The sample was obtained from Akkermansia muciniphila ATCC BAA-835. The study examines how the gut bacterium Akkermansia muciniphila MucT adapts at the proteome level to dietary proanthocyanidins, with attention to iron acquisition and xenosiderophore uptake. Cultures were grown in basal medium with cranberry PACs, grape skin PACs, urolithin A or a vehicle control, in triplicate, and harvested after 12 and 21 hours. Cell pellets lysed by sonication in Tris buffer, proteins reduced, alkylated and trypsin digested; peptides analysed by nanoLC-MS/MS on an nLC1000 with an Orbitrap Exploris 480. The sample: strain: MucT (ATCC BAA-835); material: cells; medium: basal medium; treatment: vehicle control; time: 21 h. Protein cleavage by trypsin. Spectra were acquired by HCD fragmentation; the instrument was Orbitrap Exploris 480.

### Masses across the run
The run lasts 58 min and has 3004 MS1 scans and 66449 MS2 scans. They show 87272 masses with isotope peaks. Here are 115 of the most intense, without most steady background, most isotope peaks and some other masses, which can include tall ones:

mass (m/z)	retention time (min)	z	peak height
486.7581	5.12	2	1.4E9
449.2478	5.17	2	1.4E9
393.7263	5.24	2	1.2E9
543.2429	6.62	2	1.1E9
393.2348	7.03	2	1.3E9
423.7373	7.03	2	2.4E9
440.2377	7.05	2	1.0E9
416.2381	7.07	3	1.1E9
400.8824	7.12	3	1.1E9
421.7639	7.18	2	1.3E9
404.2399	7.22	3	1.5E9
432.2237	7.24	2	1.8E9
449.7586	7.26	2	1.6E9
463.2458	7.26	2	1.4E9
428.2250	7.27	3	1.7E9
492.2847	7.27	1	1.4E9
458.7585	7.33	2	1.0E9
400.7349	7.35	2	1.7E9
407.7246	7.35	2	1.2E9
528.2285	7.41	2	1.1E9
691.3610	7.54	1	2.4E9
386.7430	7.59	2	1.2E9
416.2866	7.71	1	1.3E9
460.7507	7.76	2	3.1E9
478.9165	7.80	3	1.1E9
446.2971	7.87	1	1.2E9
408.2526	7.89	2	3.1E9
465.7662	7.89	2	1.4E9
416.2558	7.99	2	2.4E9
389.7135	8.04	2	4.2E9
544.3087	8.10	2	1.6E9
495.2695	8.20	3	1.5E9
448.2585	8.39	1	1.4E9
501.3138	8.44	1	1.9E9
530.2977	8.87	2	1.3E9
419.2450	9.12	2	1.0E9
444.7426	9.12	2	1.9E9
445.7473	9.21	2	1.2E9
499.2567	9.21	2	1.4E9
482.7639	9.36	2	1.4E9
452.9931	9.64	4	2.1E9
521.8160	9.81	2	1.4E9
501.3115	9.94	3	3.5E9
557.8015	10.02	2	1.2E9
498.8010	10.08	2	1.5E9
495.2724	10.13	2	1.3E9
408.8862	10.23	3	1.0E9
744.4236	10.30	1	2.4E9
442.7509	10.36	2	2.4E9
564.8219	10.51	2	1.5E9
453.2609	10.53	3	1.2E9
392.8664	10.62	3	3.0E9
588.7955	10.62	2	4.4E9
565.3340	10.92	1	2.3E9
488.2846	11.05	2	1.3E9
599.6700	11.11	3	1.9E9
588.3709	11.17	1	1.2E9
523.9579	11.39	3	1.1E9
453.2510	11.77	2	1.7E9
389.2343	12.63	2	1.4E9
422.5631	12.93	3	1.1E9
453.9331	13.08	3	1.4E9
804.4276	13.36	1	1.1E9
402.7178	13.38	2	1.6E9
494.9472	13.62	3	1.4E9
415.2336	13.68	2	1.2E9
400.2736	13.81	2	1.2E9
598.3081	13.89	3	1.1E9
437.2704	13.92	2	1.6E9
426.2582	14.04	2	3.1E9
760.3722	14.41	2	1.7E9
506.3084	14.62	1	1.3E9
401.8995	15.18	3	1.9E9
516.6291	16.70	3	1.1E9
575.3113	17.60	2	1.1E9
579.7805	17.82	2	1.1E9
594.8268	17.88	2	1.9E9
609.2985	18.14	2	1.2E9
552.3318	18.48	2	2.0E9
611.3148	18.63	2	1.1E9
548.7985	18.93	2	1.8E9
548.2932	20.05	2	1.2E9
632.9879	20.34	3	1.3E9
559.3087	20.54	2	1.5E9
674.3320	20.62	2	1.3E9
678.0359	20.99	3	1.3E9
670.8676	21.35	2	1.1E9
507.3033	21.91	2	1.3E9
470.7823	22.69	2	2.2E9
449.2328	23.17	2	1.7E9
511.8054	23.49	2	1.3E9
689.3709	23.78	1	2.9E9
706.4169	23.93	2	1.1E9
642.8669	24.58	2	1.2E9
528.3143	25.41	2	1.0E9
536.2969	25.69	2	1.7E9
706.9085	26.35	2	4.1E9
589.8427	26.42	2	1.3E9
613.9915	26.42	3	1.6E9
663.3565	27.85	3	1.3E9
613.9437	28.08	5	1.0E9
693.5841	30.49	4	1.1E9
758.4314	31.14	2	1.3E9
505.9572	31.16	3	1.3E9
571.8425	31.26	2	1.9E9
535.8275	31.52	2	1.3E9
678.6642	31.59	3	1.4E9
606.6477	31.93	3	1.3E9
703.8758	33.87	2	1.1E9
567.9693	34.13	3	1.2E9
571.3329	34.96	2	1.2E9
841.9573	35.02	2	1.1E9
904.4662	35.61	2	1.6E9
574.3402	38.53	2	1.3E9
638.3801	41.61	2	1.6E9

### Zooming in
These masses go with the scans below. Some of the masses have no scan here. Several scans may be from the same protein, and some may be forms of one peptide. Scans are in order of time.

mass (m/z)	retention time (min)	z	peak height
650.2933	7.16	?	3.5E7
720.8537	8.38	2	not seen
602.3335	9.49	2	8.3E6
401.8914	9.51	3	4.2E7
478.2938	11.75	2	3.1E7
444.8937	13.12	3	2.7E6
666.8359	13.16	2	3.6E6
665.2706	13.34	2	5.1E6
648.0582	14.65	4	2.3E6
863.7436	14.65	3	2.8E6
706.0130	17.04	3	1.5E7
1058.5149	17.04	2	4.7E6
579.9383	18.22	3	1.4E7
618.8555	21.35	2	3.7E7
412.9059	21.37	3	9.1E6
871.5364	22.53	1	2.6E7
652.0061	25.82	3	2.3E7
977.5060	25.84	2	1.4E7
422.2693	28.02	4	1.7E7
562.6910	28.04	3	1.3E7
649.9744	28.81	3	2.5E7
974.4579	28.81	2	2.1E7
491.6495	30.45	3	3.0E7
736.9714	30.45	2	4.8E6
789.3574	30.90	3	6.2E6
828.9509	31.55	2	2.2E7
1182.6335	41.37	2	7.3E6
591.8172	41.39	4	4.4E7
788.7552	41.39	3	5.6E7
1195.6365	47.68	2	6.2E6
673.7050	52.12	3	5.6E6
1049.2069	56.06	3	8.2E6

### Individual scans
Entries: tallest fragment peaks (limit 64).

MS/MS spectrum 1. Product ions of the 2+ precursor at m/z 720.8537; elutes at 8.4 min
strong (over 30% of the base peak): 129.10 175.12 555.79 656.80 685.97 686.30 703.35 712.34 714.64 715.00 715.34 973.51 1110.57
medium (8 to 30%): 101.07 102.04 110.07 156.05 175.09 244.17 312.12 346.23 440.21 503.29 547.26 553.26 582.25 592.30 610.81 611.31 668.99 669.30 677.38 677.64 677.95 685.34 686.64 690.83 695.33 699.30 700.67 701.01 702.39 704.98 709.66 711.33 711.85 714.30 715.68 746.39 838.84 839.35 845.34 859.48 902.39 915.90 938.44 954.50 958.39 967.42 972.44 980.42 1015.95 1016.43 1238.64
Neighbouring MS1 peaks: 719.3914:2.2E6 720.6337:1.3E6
Matched peaks:
imm(Q) 101.07
imm(H) 110.07
y1-18 129.10
a2 175.09
y4 503.29
y9-17^2 547.26
y9^2 555.79
b5 582.25
y10-18^2 610.81
y10-17^2 611.31
y11^2 685.34
b6 695.33
parent-18^2 711.85
parent-17^2 712.34
y6 746.39
y7 859.48
b8 938.44
y8 973.51
y9 1110.57
y10 1238.64
Leading candidate: AMQHNLQDAERK (confidence 0.99)
From: oxoglutarate dehydrogenase (succinyl-transferring) (Amuc_1693, B2UM67)

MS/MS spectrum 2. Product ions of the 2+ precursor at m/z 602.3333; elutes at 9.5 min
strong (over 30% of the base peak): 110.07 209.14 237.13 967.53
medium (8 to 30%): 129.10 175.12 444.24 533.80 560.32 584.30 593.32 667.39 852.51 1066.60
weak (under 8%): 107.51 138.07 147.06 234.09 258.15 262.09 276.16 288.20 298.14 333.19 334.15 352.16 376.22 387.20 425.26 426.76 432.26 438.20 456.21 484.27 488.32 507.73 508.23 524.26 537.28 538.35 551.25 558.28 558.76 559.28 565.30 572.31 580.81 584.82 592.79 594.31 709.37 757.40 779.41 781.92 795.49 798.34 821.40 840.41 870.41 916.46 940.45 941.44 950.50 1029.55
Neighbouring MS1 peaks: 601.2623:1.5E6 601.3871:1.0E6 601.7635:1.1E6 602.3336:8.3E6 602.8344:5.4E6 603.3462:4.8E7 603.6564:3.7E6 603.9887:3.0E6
Matched peaks:
imm(H) 110.07
y1 175.12
a2 209.14
b2 237.13
KE internal 258.15
y2 288.20
b3-18 334.15
b3 352.16
y3 425.26
y7^2 426.76
y8^2 484.27
y9^2 533.80
b5 537.28
y4 538.35
parent-18^2 593.32
y5 667.39
b7 779.41
y6 795.49
y7 852.51
b8 916.46
y8-17 950.50
y8 967.53
b9 1029.55
y9 1066.60
Leading candidate: HVDGKELHIR (confidence 0.99)
From: oxoglutarate dehydrogenase (succinyl-transferring) (Amuc_1693, B2UM67)

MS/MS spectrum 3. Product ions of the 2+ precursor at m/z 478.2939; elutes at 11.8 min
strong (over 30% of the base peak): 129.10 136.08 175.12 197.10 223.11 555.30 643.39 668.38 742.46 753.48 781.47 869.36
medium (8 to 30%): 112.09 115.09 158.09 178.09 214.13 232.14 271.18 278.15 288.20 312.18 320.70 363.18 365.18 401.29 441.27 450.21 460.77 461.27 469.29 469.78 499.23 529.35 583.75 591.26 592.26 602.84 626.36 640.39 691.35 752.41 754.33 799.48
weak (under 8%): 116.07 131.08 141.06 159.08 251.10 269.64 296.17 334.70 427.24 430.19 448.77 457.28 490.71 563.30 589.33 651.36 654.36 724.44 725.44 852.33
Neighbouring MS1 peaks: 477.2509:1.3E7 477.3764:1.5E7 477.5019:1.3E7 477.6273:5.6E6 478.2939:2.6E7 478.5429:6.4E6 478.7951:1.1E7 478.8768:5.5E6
Matched peaks:
imm(R-17) 112.09
y1-17 158.09
y1 175.12
b2-17 197.10
b2 214.13
b5-17^2 269.64
y2-17 271.18
b5^2 278.15
y2 288.20
b3-17 296.17
b6^2 334.70
y3 401.29
b4 427.24
y7-17^2 441.27
parent-18^2 469.29
parent-17^2 469.78
y4 529.35
b5 555.30
y5-17 626.36
a6 640.39
y5 643.39
b6-17 651.36
b6 668.38
y6 742.46
a7 753.48
b7 781.47
Leading candidate: GRVNQLIR (confidence 0.99)
From: oxoglutarate dehydrogenase (succinyl-transferring) (Amuc_1693, B2UM67)
Probable co-eluting peptide: SYGEKDYNNMGR, charge 3, m/z 478.54; its peaks: y2 232.14, b2 251.10, y3 363.18, y5 591.26, y6 754.33, y7 869.36

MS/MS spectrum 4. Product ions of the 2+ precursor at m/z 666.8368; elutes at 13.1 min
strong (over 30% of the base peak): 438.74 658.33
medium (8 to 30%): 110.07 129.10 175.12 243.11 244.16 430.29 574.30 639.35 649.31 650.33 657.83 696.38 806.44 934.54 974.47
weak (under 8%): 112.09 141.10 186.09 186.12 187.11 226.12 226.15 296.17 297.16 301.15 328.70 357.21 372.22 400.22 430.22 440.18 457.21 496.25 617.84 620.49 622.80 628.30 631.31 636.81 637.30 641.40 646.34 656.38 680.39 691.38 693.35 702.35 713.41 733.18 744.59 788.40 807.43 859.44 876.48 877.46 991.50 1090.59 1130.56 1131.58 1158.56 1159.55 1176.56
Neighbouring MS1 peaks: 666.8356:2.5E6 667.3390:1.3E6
Matched peaks:
imm(R-17) 112.09
y1 175.12
b2 186.09
b3 243.11
y6^2 357.21
y7-17^2 430.22
y3 430.29
y7^2 438.74
b5-17 440.18
b5 457.21
y8^2 496.25
y10^2 574.30
y11-17^2 622.80
y11^2 631.31
y5-17 639.35
y5 656.38
parent-18^2 657.83
parent-17^2 658.33
y6-17 696.38
y6 713.41
y7-17 859.44
y7 876.48
y8-17 974.47
y8 991.50
y10-17 1130.56
b11 1158.56
b11+i 1159.55
Leading candidate: ANGVDYGPEVRR (confidence 0.99)
From: oxoglutarate dehydrogenase (succinyl-transferring) (Amuc_1693, B2UM67)

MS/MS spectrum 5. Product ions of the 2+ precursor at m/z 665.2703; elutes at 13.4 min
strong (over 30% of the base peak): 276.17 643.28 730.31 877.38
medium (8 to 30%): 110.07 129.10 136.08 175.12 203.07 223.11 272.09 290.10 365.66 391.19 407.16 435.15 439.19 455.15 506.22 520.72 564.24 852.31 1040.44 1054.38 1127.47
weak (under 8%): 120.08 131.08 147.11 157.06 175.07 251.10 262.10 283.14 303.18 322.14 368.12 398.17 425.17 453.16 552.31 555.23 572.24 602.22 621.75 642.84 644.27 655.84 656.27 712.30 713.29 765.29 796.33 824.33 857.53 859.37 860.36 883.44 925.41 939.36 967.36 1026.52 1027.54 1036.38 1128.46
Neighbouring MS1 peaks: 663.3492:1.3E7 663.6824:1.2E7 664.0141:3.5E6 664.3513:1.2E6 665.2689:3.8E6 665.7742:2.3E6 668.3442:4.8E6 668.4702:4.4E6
Matched peaks:
imm(H) 110.07
imm(F) 120.08
imm(Y) 136.08
a2 175.07
y1 175.12
b2 203.07
SY-28 internal 223.11
SY internal 251.10
a3 262.10
b3-18 272.09
y2 276.17
b3 290.10
y5^2 322.14
y6^2 365.66
HDD internal 368.12
y3 391.19
SYF internal 398.17
a4 425.17
b4-18 435.15
y7^2 439.19
b4 453.16
SHDD internal 455.15
y4 506.22
y8^2 520.72
y9-18^2 555.23
y9^2 564.24
y10^2 621.75
y5 643.28
y6-18 712.30
y6-17 713.29
y6 730.31
a7 796.33
b7 824.33
y7-18 859.37
y7 877.38
b8 939.36
y8 1040.44
b9 1054.38
y9 1127.47
Leading candidate: SDSYFSHDDTR (confidence 0.99)
From: Meso-diaminopimelate D-dehydrogenase (Amuc_0581, B2UPE1)

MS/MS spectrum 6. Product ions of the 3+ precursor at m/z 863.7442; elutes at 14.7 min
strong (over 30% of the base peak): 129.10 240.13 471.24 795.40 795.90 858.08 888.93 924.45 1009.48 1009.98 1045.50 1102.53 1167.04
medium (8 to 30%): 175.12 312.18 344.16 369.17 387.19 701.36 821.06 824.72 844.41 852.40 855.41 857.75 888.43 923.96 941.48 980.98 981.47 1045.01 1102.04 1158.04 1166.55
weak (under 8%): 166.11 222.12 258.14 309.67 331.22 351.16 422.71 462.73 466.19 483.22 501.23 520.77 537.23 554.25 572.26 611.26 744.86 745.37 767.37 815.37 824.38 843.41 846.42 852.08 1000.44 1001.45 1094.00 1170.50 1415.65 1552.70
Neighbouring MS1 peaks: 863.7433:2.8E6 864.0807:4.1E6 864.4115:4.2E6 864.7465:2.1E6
Matched peaks:
y2^2 166.11
y1 175.12
y3-17^2 222.12
b2-18 240.13
b2 258.14
y5^2 309.67
y2 331.22
b3-18 369.17
b3 387.19
y7^2 422.71
y8-17^2 462.73
y8^2 471.24
b4-18 483.22
b4 501.23
y9^2 520.77
b5-18 554.25
b5 572.26
PPESAE internal 611.26
y12^2 701.36
y14^2 795.40
y14^2+i 795.90
y15-17^2 844.41
parent-18^3 857.75
parent-17^3 858.08
y16^2 888.43
y16^2+i 888.93
y17^2 923.96
y8-17 924.45
y8 941.48
y18^2 980.98
y18^2+i 981.47
b10 1000.44
y19^2 1009.48
y19^2+i 1009.98
y20^2 1045.01
y21^2 1102.04
y22-17^2 1158.04
y22^2 1166.55
b12-18 1170.50
Leading candidate: EKENAGNAADTSPYTVPPESAERR (confidence 0.99)
From: oxoglutarate dehydrogenase (succinyl-transferring) (Amuc_1693, B2UM67)

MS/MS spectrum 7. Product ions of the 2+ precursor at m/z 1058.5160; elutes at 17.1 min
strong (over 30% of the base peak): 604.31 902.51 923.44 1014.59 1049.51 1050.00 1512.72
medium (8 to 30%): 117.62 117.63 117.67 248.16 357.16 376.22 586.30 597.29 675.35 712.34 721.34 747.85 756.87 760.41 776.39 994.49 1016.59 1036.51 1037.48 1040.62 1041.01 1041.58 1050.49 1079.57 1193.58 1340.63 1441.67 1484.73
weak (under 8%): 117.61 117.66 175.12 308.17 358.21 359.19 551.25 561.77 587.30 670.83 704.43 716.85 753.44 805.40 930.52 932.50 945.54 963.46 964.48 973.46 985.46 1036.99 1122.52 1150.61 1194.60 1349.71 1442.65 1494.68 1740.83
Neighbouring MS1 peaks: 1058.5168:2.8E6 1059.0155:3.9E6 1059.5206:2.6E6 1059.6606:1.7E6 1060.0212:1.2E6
Matched peaks:
y2 248.16
LGH internal 308.17
PMQ internal 357.16
y3-18 358.21
y3-17 359.19
y3 376.22
b10^2 561.77
y5-18 586.30
y5-17 587.30
b11^2 597.29
y5 604.31
b12^2 670.83
y6 675.35
b13-18^2 712.34
b13^2 721.34
b14-18^2 747.85
b14^2 756.87
y7 776.39
b15^2 805.40
b8 923.44
b18^2 985.46
y9 994.49
parent-18^2 1049.51
parent-17^2 1050.00
b10 1122.52
b11 1193.58
b12 1340.63
b13 1441.67
a14 1484.73
b14-18 1494.68
b14 1512.72
b16 1740.83
Leading candidate: RLGHNETDQAAFTAPMQTK (confidence 0.99)
From: oxoglutarate dehydrogenase (succinyl-transferring) (Amuc_1693, B2UM67)

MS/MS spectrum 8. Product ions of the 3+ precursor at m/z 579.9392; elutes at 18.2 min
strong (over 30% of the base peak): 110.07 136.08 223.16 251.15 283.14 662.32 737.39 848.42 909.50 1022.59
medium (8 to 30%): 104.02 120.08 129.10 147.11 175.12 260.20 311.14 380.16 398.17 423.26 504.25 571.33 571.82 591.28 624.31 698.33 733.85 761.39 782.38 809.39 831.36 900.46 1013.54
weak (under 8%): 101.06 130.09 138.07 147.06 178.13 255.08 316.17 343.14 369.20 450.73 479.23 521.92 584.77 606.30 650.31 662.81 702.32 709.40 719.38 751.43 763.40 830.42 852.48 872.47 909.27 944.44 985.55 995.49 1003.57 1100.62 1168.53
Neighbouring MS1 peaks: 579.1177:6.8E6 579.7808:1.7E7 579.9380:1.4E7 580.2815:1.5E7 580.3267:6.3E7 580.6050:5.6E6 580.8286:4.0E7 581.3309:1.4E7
Matched peaks:
imm(H) 110.07
a1 147.06
y1 175.12
b3 343.14
y15^3 521.92
y10^2 584.77
y12^2 662.81
y13^2 698.33
y6 702.32
y14^2 733.85
y15^2 782.38
y7 831.36
y8 944.44
y10 1168.53
Leading candidate: C(+71.04)PAAGVSHIEMGMAHR (confidence 0.75)
From: oxoglutarate dehydrogenase (succinyl-transferring) (Amuc_1693, B2UM67), if the peptide is right

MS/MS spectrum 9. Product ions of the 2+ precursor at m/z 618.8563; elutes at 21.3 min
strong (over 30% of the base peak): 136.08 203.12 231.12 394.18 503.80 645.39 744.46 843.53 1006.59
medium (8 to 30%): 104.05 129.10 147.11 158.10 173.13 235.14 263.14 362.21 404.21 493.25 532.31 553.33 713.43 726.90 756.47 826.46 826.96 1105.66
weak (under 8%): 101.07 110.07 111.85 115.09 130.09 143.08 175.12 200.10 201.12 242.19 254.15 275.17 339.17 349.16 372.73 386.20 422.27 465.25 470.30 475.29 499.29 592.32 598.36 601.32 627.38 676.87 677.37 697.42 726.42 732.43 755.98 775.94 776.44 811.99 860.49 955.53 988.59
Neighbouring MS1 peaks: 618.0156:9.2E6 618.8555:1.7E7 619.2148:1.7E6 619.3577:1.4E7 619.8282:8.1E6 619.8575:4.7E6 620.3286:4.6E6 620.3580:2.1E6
Matched peaks:
imm(M) 104.05
y1-18 129.10
y1-17 130.09
imm(Y) 136.08
y1 147.11
y2-17 201.12
a2 203.12
b2 231.12
VY-28 internal 235.14
LK internal 242.19
VY internal 263.14
y3 275.17
VYV internal 362.21
y7^2 372.73
y4-18 386.20
b3 394.18
y4 404.21
y8^2 422.27
a4 465.25
VLKE internal 470.30
YVVL internal 475.29
b4 493.25
y9^2 503.80
y5 532.31
y10^2 553.33
b5 592.32
y6-18 627.38
y6 645.39
y7 744.46
y8 843.53
y9-18 988.59
y9 1006.59
y10 1105.66
Leading candidate: MVYVVLKEGAK (confidence 0.99)
From: Meso-diaminopimelate D-dehydrogenase (Amuc_0581, B2UPE1)

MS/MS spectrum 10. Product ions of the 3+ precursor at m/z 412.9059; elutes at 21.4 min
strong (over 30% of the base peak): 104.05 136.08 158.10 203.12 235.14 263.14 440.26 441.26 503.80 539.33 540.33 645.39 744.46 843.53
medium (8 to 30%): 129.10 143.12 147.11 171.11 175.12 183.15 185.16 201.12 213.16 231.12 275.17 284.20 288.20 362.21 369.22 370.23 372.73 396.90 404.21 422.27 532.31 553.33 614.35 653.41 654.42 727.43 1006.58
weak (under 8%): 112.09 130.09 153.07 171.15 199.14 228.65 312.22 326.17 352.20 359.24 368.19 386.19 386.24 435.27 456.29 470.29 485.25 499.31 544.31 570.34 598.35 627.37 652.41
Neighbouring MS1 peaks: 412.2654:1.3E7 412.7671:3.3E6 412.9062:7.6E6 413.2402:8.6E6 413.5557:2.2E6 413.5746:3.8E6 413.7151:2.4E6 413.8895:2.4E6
Same neutral mass as scan 9, in a different charge state and at about the same time. The peaks in common include scan 9's y5, y6, y7, y7^2, y8, y8^2, y9^2 and y10^2.
Matched peaks:
imm(M) 104.05
y1-18 129.10
y1-17 130.09
imm(Y) 136.08
y1 147.11
VV-28 internal 171.15
VL-28 internal 185.16
VV internal 199.14
y2-17 201.12
a2 203.12
VL internal 213.16
b2 231.12
VY-28 internal 235.14
VY internal 263.14
y3 275.17
VYV internal 362.21
y7^2 372.73
y4 404.21
y8^2 422.27
y9^2 503.80
y5 532.31
y10^2 553.33
y6 645.39
y7-17 727.43
y7 744.46
y8 843.53
Leading candidate: MVYVVLKEGAK (confidence 0.99)
From: Meso-diaminopimelate D-dehydrogenase (Amuc_0581, B2UPE1)
Probable co-eluting peptide: GLIVAPPR, charge 2, m/z 411.76; its peaks: b2 171.11, y1 175.12, b3 284.20, y3 369.22, y4 440.26, y5 539.33, y6 652.41

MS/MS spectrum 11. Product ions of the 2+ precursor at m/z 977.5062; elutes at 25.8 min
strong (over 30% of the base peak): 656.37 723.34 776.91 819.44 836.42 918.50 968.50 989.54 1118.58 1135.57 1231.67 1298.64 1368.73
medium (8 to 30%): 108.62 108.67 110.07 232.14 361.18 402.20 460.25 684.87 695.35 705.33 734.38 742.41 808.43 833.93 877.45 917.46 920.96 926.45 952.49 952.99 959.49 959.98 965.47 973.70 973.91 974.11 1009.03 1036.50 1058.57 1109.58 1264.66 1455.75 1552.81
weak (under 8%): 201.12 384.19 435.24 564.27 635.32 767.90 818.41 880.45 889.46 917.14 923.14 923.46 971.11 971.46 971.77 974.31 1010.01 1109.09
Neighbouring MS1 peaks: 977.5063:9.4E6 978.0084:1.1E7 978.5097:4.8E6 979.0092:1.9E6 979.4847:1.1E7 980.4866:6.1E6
Matched peaks:
imm(H) 110.07
b2 201.12
y2 232.14
y3 361.18
b4-18 384.19
b4 402.20
PSHL internal 435.24
y4 460.25
PSHLEA internal 635.32
y6 656.37
y12^2 684.87
a7 695.35
b7-18 705.33
b7 723.34
y14-18^2 767.90
y14^2 776.91
a8 808.43
b8-18 818.41
y7 819.44
y15^2 833.93
b8 836.42
y16^2 877.45
y8 918.50
y17^2 920.96
b9 965.47
parent-18^2 968.50
y9 989.54
b10 1036.50
y10 1118.58
b11 1135.57
y11 1231.67
b12 1298.64
y12 1368.73
y13 1455.75
y14 1552.81
Leading candidate: LSSNPSHLEAVYPVVEGR (confidence 0.99)
From: oxoglutarate dehydrogenase (succinyl-transferring) (Amuc_1693, B2UM67)

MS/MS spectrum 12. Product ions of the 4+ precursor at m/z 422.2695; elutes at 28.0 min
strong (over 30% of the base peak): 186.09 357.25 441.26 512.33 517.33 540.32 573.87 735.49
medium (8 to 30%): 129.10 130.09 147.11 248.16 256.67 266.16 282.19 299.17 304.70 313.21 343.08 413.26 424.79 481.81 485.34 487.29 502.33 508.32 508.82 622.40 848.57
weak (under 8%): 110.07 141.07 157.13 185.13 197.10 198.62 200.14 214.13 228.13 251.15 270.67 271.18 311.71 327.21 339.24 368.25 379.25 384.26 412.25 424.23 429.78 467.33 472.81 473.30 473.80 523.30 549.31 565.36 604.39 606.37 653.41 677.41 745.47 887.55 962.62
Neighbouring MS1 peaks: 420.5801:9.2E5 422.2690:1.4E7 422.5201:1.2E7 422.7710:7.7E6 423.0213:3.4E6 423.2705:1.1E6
Matched peaks:
imm(H) 110.07
y1-18 129.10
y1-17 130.09
y1 147.11
LA-28 internal 157.13
LA internal 185.13
AN internal 186.09
b2-17 197.10
LN-28 internal 200.14
b2 214.13
LN internal 228.13
LH internal 251.15
HK internal 266.16
b5^2 270.67
LAN internal 299.17
y5^2 311.71
b3 327.21
y3-18 339.24
y3 357.25
y6^2 368.25
LHK internal 379.25
LANI internal 412.25
a4 413.26
b4-17 424.23
y7^2 424.79
b4 441.26
y4-18 467.33
y8-17^2 473.30
y8^2 481.81
y4 485.34
a5 512.33
y9^2 517.33
b5-17 523.30
b5 540.32
y10-17^2 565.36
y10^2 573.87
y5 622.40
b6 653.41
y6 735.49
y7 848.57
y8 962.62
Leading candidate: GRLNVLANILHKPLK (confidence 0.99)
From: oxoglutarate dehydrogenase (succinyl-transferring) (Amuc_1693, B2UM67)

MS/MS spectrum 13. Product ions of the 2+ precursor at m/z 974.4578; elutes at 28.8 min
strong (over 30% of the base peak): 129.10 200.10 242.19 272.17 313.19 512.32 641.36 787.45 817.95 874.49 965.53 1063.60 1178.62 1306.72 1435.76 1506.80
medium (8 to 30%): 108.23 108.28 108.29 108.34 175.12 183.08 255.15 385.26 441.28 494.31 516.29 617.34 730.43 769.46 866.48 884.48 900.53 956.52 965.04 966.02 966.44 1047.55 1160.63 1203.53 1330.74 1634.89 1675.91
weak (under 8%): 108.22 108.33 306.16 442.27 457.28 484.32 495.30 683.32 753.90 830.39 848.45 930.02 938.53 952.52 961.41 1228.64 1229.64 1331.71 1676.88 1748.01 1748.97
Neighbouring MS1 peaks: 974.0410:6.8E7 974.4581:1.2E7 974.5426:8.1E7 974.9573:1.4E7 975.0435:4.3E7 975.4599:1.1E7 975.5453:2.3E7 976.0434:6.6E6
Matched peaks:
y1 175.12
y2 306.16
y5 683.32
y6 830.39
y9 1203.53
Leading candidate: KGVSGSTQNQMFTFEMR (confidence 0.90)
From: Meso-diaminopimelate D-dehydrogenase (Amuc_0581, B2UPE1)
Probable co-eluting peptide: AQLKAEKDYIGLTMLPR, charge 2, m/z 974.04; its peaks: b2 200.10, y2 272.17, b3 313.19, y3 385.26, b4 441.28, b5 512.32, y4 516.29, y5 617.34, b6 641.36, y6 730.43, b7 769.46, y7 787.45, b8 884.48, y8 900.53, b9 1047.55, y9 1063.60, b10 1160.63, y10 1178.62, y11 1306.72, b12 1330.74, y12 1435.76, y13 1506.80, y14 1634.89, b15 1675.91

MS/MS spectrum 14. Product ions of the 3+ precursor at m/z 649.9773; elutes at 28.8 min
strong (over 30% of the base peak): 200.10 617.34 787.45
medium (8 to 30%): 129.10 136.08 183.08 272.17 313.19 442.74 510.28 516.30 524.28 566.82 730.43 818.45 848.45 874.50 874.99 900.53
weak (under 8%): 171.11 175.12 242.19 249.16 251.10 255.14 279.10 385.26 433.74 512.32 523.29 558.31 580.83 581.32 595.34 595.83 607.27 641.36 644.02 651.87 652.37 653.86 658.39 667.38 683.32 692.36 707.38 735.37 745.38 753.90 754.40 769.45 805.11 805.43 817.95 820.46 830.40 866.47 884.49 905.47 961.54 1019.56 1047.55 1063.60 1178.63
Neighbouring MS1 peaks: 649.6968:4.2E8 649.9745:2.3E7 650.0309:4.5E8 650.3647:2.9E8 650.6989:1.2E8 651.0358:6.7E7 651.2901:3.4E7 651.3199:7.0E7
Same neutral mass as scan 13, in a different charge state and at about the same time. Recurring here: scan 13's y1, y5 and y6.
Matched peaks:
y1 175.12
y16^3 607.27
y5 683.32
b8 745.38
y6 830.40
Leading candidate: KGVSGSTQNQMFTFEMR (confidence 0.90)
From: Meso-diaminopimelate D-dehydrogenase (Amuc_0581, B2UPE1)
Probable co-eluting peptide: AQLKAEKDYIGLTMLPR, charge 3, m/z 649.70; its peaks: b2 200.10, y2 272.17, b3 313.19, y3 385.26, b5 512.32, y4 516.30, y5 617.34, b6 641.36, y6 730.43, y7 787.45, b8 884.49, y8 900.53, b9 1047.55, y9 1063.60, y10 1178.63

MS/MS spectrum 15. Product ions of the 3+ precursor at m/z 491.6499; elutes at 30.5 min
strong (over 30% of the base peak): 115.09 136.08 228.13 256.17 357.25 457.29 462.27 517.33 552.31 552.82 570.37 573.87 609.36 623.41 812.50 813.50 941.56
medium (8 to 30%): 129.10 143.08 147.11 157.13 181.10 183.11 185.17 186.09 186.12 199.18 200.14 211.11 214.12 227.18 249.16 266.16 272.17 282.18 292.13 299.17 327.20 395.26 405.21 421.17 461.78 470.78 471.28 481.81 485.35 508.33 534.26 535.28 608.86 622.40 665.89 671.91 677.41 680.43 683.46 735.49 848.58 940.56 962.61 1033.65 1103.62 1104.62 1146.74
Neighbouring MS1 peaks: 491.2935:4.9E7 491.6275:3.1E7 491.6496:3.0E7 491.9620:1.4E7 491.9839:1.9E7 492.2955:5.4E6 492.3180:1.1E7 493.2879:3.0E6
Against scan 12, this peptide measures about 213.12 Da lighter. The peaks in common include that scan's y4, y5, y6, y7, y8, y8^2, y9^2 and y10^2. Moved by the same mass: that scan's b4 to 228.13 (b2 here), b5 to 327.20 (b3 here).
Matched peaks:
y1-18 129.10
y1 147.11
a2 200.14
b2-17 211.11
b2 228.13
LAN internal 299.17
b3 327.20
y3 357.25
y8^2 481.81
y4 485.35
y9^2 517.33
y10^2 573.87
y5 622.40
y11^2 623.41
y12-17^2 671.91
y12^2 680.43
y6 735.49
y7 848.58
y8 962.61
y9 1033.65
y10 1146.74
Leading candidate: LNVLANILHKPLK (confidence 0.99)
From: oxoglutarate dehydrogenase (succinyl-transferring) (Amuc_1693, B2UM67)
Probable co-eluting peptide: AAILYQEILGKPR, charge 3, m/z 491.29; its peaks: b2 143.08, b3 256.17, y2 272.17, y4 457.29, y5 570.37, y6 683.46, y7 812.50, y8 940.56, y9 1103.62

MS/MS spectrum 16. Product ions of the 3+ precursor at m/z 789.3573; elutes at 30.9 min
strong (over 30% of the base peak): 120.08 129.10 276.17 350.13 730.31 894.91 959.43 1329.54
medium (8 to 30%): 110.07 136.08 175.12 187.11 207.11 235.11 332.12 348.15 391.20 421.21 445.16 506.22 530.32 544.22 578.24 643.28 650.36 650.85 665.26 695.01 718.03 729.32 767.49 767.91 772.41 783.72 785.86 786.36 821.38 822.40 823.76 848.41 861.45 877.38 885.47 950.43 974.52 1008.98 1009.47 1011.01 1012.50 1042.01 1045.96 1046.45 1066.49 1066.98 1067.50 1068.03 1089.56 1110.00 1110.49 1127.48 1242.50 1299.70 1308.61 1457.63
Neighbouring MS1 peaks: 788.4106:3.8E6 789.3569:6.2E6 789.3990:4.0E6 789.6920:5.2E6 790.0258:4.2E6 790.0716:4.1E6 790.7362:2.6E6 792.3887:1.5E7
Compared with scan 5, the neutral mass is about 1036.52 Da heavier. Shared peaks include that scan's y1, y2, y3, y4, y5, y6, y7 and y9.
Matched peaks:
imm(H) 110.07
imm(F) 120.08
imm(Y) 136.08
y1 175.12
a2 207.11
b2 235.11
y2 276.17
b3-18 332.12
EFA internal 348.15
b3 350.13
y3 391.20
y4 506.22
b5 578.24
y5 643.28
y11^2 665.26
y12^2 729.32
y6 730.31
y13^2 785.86
y14^2 821.38
y7 877.38
y15^2 894.91
y16-18^2 950.43
y16^2 959.43
y17^2 1008.98
b18^2 1045.96
y18^2 1066.49
y19^2 1110.00
y19^2+i 1110.49
y9 1127.48
y10 1242.50
b12-18 1308.61
y11 1329.54
y12 1457.63
Leading candidate: FSDVEFAIKSDSYFSHDDTR (confidence 0.99)
From: Meso-diaminopimelate D-dehydrogenase (Amuc_0581, B2UPE1)

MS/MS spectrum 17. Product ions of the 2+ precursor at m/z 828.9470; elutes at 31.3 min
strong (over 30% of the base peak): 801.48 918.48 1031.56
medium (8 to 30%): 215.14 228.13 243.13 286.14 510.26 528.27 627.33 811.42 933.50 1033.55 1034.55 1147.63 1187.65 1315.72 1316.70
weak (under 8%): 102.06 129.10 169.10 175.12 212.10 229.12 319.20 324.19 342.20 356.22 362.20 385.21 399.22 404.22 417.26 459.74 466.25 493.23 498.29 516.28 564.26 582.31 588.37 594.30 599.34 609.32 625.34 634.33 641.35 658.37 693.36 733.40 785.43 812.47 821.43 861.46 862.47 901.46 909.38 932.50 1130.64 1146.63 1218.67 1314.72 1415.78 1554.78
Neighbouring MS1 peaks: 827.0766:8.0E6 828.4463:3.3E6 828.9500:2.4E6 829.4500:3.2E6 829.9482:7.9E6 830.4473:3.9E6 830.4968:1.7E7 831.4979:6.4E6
Matched peaks:
y1 175.12
b2 228.13
y4 404.22
b5-17 493.23
y6 634.33
y13^2 658.37
y7 733.40
y8 862.47
y9 933.50
y10 1034.55
y11 1147.63
y12 1218.67
y13 1315.72
Leading candidate: INNPALTAQ(+0.98)VMVASAR (confidence 0.85)
From: Meso-diaminopimelate D-dehydrogenase (Amuc_0581, B2UPE1)

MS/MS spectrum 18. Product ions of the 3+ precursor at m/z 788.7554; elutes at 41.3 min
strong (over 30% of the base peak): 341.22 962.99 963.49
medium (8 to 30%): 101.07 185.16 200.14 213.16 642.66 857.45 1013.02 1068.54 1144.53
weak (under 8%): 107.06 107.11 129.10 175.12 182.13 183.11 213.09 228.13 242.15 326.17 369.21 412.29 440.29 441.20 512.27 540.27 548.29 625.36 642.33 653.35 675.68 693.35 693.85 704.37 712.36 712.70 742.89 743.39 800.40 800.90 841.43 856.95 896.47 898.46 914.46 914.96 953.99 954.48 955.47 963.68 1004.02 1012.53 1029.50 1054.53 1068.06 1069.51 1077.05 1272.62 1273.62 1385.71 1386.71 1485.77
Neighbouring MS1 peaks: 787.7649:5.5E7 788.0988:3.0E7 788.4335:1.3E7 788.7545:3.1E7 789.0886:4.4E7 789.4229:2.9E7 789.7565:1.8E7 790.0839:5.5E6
Matched peaks:
imm(Q) 101.07
y1 175.12
a2 185.16
b2 213.16
PDI internal 326.17
b3 341.22
a4 412.29
b4 440.29
PDID internal 441.20
PDIDV internal 540.27
y4 548.29
PDIDVL internal 653.35
y12^2 693.35
y12^2+i 693.85
y6 704.37
y13^2 742.89
y14^2 800.40
y14^2+i 800.90
y7 841.43
y15^2 856.95
y15^2+i 857.45
y8 898.46
y16^2 914.46
y17-18^2 953.99
y17-17^2 954.48
y17^2 962.99
y18-17^2 1004.02
y18^2 1012.53
y9 1029.50
y10 1144.53
y11 1272.62
y11+i 1273.62
y12 1385.71
y12+i 1386.71
Leading candidate: VLQVPDIDVLKDMGHGVLMER (confidence 0.99)
From: Meso-diaminopimelate D-dehydrogenase (Amuc_0581, B2UPE1)

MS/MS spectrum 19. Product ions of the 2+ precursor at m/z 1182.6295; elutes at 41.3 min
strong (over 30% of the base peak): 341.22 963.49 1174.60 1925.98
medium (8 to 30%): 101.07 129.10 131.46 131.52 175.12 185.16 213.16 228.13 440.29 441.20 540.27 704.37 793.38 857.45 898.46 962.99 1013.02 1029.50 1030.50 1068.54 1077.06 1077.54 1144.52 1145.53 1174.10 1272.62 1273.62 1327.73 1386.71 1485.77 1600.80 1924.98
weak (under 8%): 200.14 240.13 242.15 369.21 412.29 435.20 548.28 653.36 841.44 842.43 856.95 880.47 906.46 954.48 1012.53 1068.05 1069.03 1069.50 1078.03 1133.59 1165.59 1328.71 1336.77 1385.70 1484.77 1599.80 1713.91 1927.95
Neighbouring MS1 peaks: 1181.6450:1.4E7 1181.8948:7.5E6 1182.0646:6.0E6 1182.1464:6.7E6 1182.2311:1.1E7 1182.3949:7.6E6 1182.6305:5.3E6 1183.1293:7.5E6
The same neutral mass as scan 18, in a different charge state and at about the same time. Recurring here: that scan's y8, y9, y10, y11, y12, y15^2, y17^2 and y18^2.
Matched peaks:
imm(Q) 101.07
y1 175.12
a2 185.16
b2 213.16
b3 341.22
a4 412.29
y3 435.20
b4 440.29
PDID internal 441.20
PDIDV internal 540.27
y4 548.28
y6 704.37
y7 841.44
y15^2 856.95
b8 880.47
y8 898.46
y17-17^2 954.48
y17^2 962.99
y18^2 1012.53
y9 1029.50
y9+i 1030.50
y10 1144.52
y10+i 1145.53
parent-17^2 1174.10
parent-17^2+i 1174.60
y11 1272.62
y11+i 1273.62
y12 1385.70
y13 1484.77
y14 1599.80
y17 1924.98
Leading candidate: VLQVPDIDVLKDMGHGVLMER (confidence 0.99)
From: Meso-diaminopimelate D-dehydrogenase (Amuc_0581, B2UPE1)

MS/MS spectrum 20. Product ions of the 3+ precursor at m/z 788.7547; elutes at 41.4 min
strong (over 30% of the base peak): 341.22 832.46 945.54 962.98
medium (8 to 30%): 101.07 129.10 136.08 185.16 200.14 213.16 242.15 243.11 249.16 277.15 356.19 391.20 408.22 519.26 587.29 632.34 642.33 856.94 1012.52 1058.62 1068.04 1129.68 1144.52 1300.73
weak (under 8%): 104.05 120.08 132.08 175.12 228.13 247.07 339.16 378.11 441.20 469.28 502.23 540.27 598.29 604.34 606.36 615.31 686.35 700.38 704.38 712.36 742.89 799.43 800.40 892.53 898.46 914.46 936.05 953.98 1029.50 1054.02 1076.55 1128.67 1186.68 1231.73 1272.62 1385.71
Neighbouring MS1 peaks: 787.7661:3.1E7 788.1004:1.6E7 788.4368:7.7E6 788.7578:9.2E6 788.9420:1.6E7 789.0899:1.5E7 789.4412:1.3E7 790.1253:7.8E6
Same precursor as scan 18 and at about the same time. The peaks in common include scan 18's y11, y12, y13^2, y14^2, y15^2, y16^2, y17^2 and y18^2.
Matched peaks:
imm(Q) 101.07
imm(M) 104.05
y1 175.12
a2 185.16
b2 213.16
b3 341.22
PDID internal 441.20
PDIDV internal 540.27
y6 704.38
y13^2 742.89
y14^2 800.40
y15^2 856.94
y8 898.46
y16^2 914.46
y17-18^2 953.98
y17^2 962.98
y18^2 1012.52
y9 1029.50
y19-17^2 1068.04
y19^2 1076.55
y10 1144.52
y11 1272.62
y12 1385.71
Leading candidate: VLQVPDIDVLKDMGHGVLMER (confidence 0.99)
From: Meso-diaminopimelate D-dehydrogenase (Amuc_0581, B2UPE1)
Probable co-eluting peptide: YLNQILPEAFAAVK, charge 2, m/z 788.94; its peaks: b2 277.15, b3 391.20, b4 519.26, y6 606.36, b5 632.34, y8 832.46, y9 945.54, y10 1058.62, y11 1186.68, y12 1300.73

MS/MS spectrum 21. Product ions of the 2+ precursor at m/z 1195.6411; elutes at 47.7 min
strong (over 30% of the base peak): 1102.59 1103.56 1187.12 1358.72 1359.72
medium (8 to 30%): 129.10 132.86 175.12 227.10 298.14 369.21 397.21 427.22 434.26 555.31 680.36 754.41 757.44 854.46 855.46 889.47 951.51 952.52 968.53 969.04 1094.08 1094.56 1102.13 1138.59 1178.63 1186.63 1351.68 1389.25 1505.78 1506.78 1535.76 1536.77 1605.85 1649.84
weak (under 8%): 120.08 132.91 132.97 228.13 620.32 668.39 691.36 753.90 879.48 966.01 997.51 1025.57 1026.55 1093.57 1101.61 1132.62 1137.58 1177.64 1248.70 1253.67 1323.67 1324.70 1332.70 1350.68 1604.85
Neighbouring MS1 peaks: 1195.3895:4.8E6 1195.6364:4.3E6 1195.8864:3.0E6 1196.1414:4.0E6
Matched peaks:
imm(F) 120.08
y1 175.12
y9-18 1102.59
y9-17 1103.56
parent-18^2 1186.63
parent-17^2 1187.12
b12-17 1253.67
y11 1324.70
y13 1536.77
b15 1605.85
y14 1649.84
Leading candidate: IGNILTELPDGFTPHPTLEK(+42.01)R (confidence 0.50)
From: a variant or close relative of oxoglutarate dehydrogenase (succinyl-transferring) (Amuc_1693, B2UM67), if the peptide is right

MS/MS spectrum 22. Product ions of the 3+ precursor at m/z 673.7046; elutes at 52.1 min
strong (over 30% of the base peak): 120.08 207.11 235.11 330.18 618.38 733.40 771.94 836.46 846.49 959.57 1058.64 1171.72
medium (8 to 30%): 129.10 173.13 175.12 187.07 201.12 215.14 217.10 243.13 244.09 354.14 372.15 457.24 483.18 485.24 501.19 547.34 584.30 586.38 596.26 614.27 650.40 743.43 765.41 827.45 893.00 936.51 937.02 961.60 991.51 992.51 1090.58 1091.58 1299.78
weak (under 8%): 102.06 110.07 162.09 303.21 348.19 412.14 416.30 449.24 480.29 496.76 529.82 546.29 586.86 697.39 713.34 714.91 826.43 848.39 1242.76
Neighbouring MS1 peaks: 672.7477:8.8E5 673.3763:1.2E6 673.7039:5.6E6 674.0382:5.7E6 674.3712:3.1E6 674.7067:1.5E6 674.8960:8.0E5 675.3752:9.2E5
Matched peaks:
imm(E) 102.06
imm(F) 120.08
SL-28 internal 173.13
y1 175.12
EG internal 187.07
SL internal 201.12
a2 207.11
LE-28 internal 215.14
b2-18 217.10
b2 235.11
LE internal 243.13
EGG internal 244.09
y2 303.21
b3-18 330.18
b3 348.19
y3 416.30
y8^2 480.29
y9^2 529.82
y4 547.34
y5 618.38
y12^2 650.40
y13^2 714.91
y6 733.40
y14^2 743.43
y15^2 771.94
y16-18^2 827.45
y16^2 836.46
y7 846.49
y17^2 893.00
y18^2 936.51
y18^2+i 937.02
y8 959.57
y9 1058.64
y10 1171.72
y11 1242.76
y12 1299.78
Leading candidate: FSLEGGEGAIVLLDAMIKR (confidence 0.99)
From: oxoglutarate dehydrogenase (succinyl-transferring) (Amuc_1693, B2UM67)

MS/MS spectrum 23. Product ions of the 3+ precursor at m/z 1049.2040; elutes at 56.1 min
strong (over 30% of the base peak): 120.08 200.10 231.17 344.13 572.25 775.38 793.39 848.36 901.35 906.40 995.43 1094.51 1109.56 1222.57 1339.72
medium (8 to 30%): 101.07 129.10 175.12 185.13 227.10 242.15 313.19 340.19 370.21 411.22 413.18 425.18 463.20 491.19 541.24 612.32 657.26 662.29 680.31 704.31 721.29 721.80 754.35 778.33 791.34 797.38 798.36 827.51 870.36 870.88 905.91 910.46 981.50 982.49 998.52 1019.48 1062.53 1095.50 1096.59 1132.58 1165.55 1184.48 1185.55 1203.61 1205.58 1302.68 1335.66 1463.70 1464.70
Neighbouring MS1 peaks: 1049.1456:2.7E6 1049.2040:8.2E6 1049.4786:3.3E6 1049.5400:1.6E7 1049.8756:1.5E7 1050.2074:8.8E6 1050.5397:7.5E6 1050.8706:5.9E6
Matched peaks:
imm(Q) 101.07
imm(F) 120.08
b2 185.13
AAG internal 200.10
y2 231.17
b4 313.19
LPE internal 340.19
PMD internal 344.13
PEIA internal 411.22
PMDF internal 491.19
b7-18 662.29
b7 680.31
b8-18 775.38
b8 793.39
y18-18^2 998.52
b10 1019.48
b12 1203.61
y12 1339.72
Leading candidate: LAAGCYTLPEIAPMDFLPGDREELIAQLV (confidence 0.90)
From: Meso-diaminopimelate D-dehydrogenase (Amuc_0581, B2UPE1)

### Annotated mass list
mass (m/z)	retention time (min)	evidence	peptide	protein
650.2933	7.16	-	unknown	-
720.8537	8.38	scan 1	AMQHNLQDAERK	oxoglutarate dehydrogenase (succinyl-transferring) (B2UM67)
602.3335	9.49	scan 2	HVDGKELHIR	oxoglutarate dehydrogenase (succinyl-transferring) (B2UM67)
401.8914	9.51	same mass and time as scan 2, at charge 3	HVDGKELHIR	oxoglutarate dehydrogenase (succinyl-transferring) (B2UM67)
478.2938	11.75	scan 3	GRVNQLIR	oxoglutarate dehydrogenase (succinyl-transferring) (B2UM67)
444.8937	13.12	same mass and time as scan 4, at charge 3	ANGVDYGPEVRR	oxoglutarate dehydrogenase (succinyl-transferring) (B2UM67)
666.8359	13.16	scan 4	ANGVDYGPEVRR	oxoglutarate dehydrogenase (succinyl-transferring) (B2UM67)
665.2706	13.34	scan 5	SDSYFSHDDTR	Meso-diaminopimelate D-dehydrogenase (B2UPE1)
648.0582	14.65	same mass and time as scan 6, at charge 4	EKENAGNAADTSPYTVPPESAERR	oxoglutarate dehydrogenase (succinyl-transferring) (B2UM67)
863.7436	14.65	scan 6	EKENAGNAADTSPYTVPPESAERR	oxoglutarate dehydrogenase (succinyl-transferring) (B2UM67)
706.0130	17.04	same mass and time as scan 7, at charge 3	RLGHNETDQAAFTAPMQTK	oxoglutarate dehydrogenase (succinyl-transferring) (B2UM67)
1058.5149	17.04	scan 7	RLGHNETDQAAFTAPMQTK	oxoglutarate dehydrogenase (succinyl-transferring) (B2UM67)
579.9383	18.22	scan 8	C(+71.04)PAAGVSHIEMGMAHR (uncertain)	oxoglutarate dehydrogenase (succinyl-transferring) (B2UM67), if the peptide is right
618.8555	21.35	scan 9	MVYVVLKEGAK	Meso-diaminopimelate D-dehydrogenase (B2UPE1)
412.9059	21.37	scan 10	MVYVVLKEGAK	Meso-diaminopimelate D-dehydrogenase (B2UPE1)
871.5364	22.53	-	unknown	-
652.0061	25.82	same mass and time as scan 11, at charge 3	LSSNPSHLEAVYPVVEGR	oxoglutarate dehydrogenase (succinyl-transferring) (B2UM67)
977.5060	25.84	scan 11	LSSNPSHLEAVYPVVEGR	oxoglutarate dehydrogenase (succinyl-transferring) (B2UM67)
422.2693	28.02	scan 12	GRLNVLANILHKPLK	oxoglutarate dehydrogenase (succinyl-transferring) (B2UM67)
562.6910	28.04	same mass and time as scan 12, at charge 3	GRLNVLANILHKPLK	oxoglutarate dehydrogenase (succinyl-transferring) (B2UM67)
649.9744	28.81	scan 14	KGVSGSTQNQMFTFEMR	Meso-diaminopimelate D-dehydrogenase (B2UPE1)
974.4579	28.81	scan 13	KGVSGSTQNQMFTFEMR	Meso-diaminopimelate D-dehydrogenase (B2UPE1)
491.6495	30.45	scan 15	LNVLANILHKPLK	oxoglutarate dehydrogenase (succinyl-transferring) (B2UM67)
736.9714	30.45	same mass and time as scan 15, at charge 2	LNVLANILHKPLK	oxoglutarate dehydrogenase (succinyl-transferring) (B2UM67)
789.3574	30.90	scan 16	FSDVEFAIKSDSYFSHDDTR	Meso-diaminopimelate D-dehydrogenase (B2UPE1)
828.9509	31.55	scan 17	INNPALTAQ(+0.98)VMVASAR	Meso-diaminopimelate D-dehydrogenase (B2UPE1)
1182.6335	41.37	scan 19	VLQVPDIDVLKDMGHGVLMER	Meso-diaminopimelate D-dehydrogenase (B2UPE1)
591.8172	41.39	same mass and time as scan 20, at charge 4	VLQVPDIDVLKDMGHGVLMER	Meso-diaminopimelate D-dehydrogenase (B2UPE1)
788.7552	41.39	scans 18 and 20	VLQVPDIDVLKDMGHGVLMER	Meso-diaminopimelate D-dehydrogenase (B2UPE1)
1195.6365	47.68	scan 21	IGNILTELPDGFTPHPTLEK(+42.01)R (only a guess)	a variant or close relative of oxoglutarate dehydrogenase (succinyl-transferring) (B2UM67), if the peptide is right
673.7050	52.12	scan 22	FSLEGGEGAIVLLDAMIKR	oxoglutarate dehydrogenase (succinyl-transferring) (B2UM67)
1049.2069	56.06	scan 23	LAAGCYTLPEIAPMDFLPGDREELIAQLV	Meso-diaminopimelate D-dehydrogenase (B2UPE1)

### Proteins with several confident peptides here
- Scans 1, 2, 3, 4, 6, 7, 11, 12, 15 and 22: 10 peptides of oxoglutarate dehydrogenase (succinyl-transferring) (Amuc_1693, B2UM67). These scans cover residues 49-80, 173-184, 210-228, 245-259, 291-318, 321-332 and 441-459 of its 921 residues. Scans 8 and 21 may belong here too.
- Scans 5, 9, 10, 13, 14, 16, 17, 18, 19, 20 and 23: 7 peptides of Meso-diaminopimelate D-dehydrogenase (Amuc_0581, B2UPE1). These scans cover residues 176-260 and 265-293 of its 293 residues.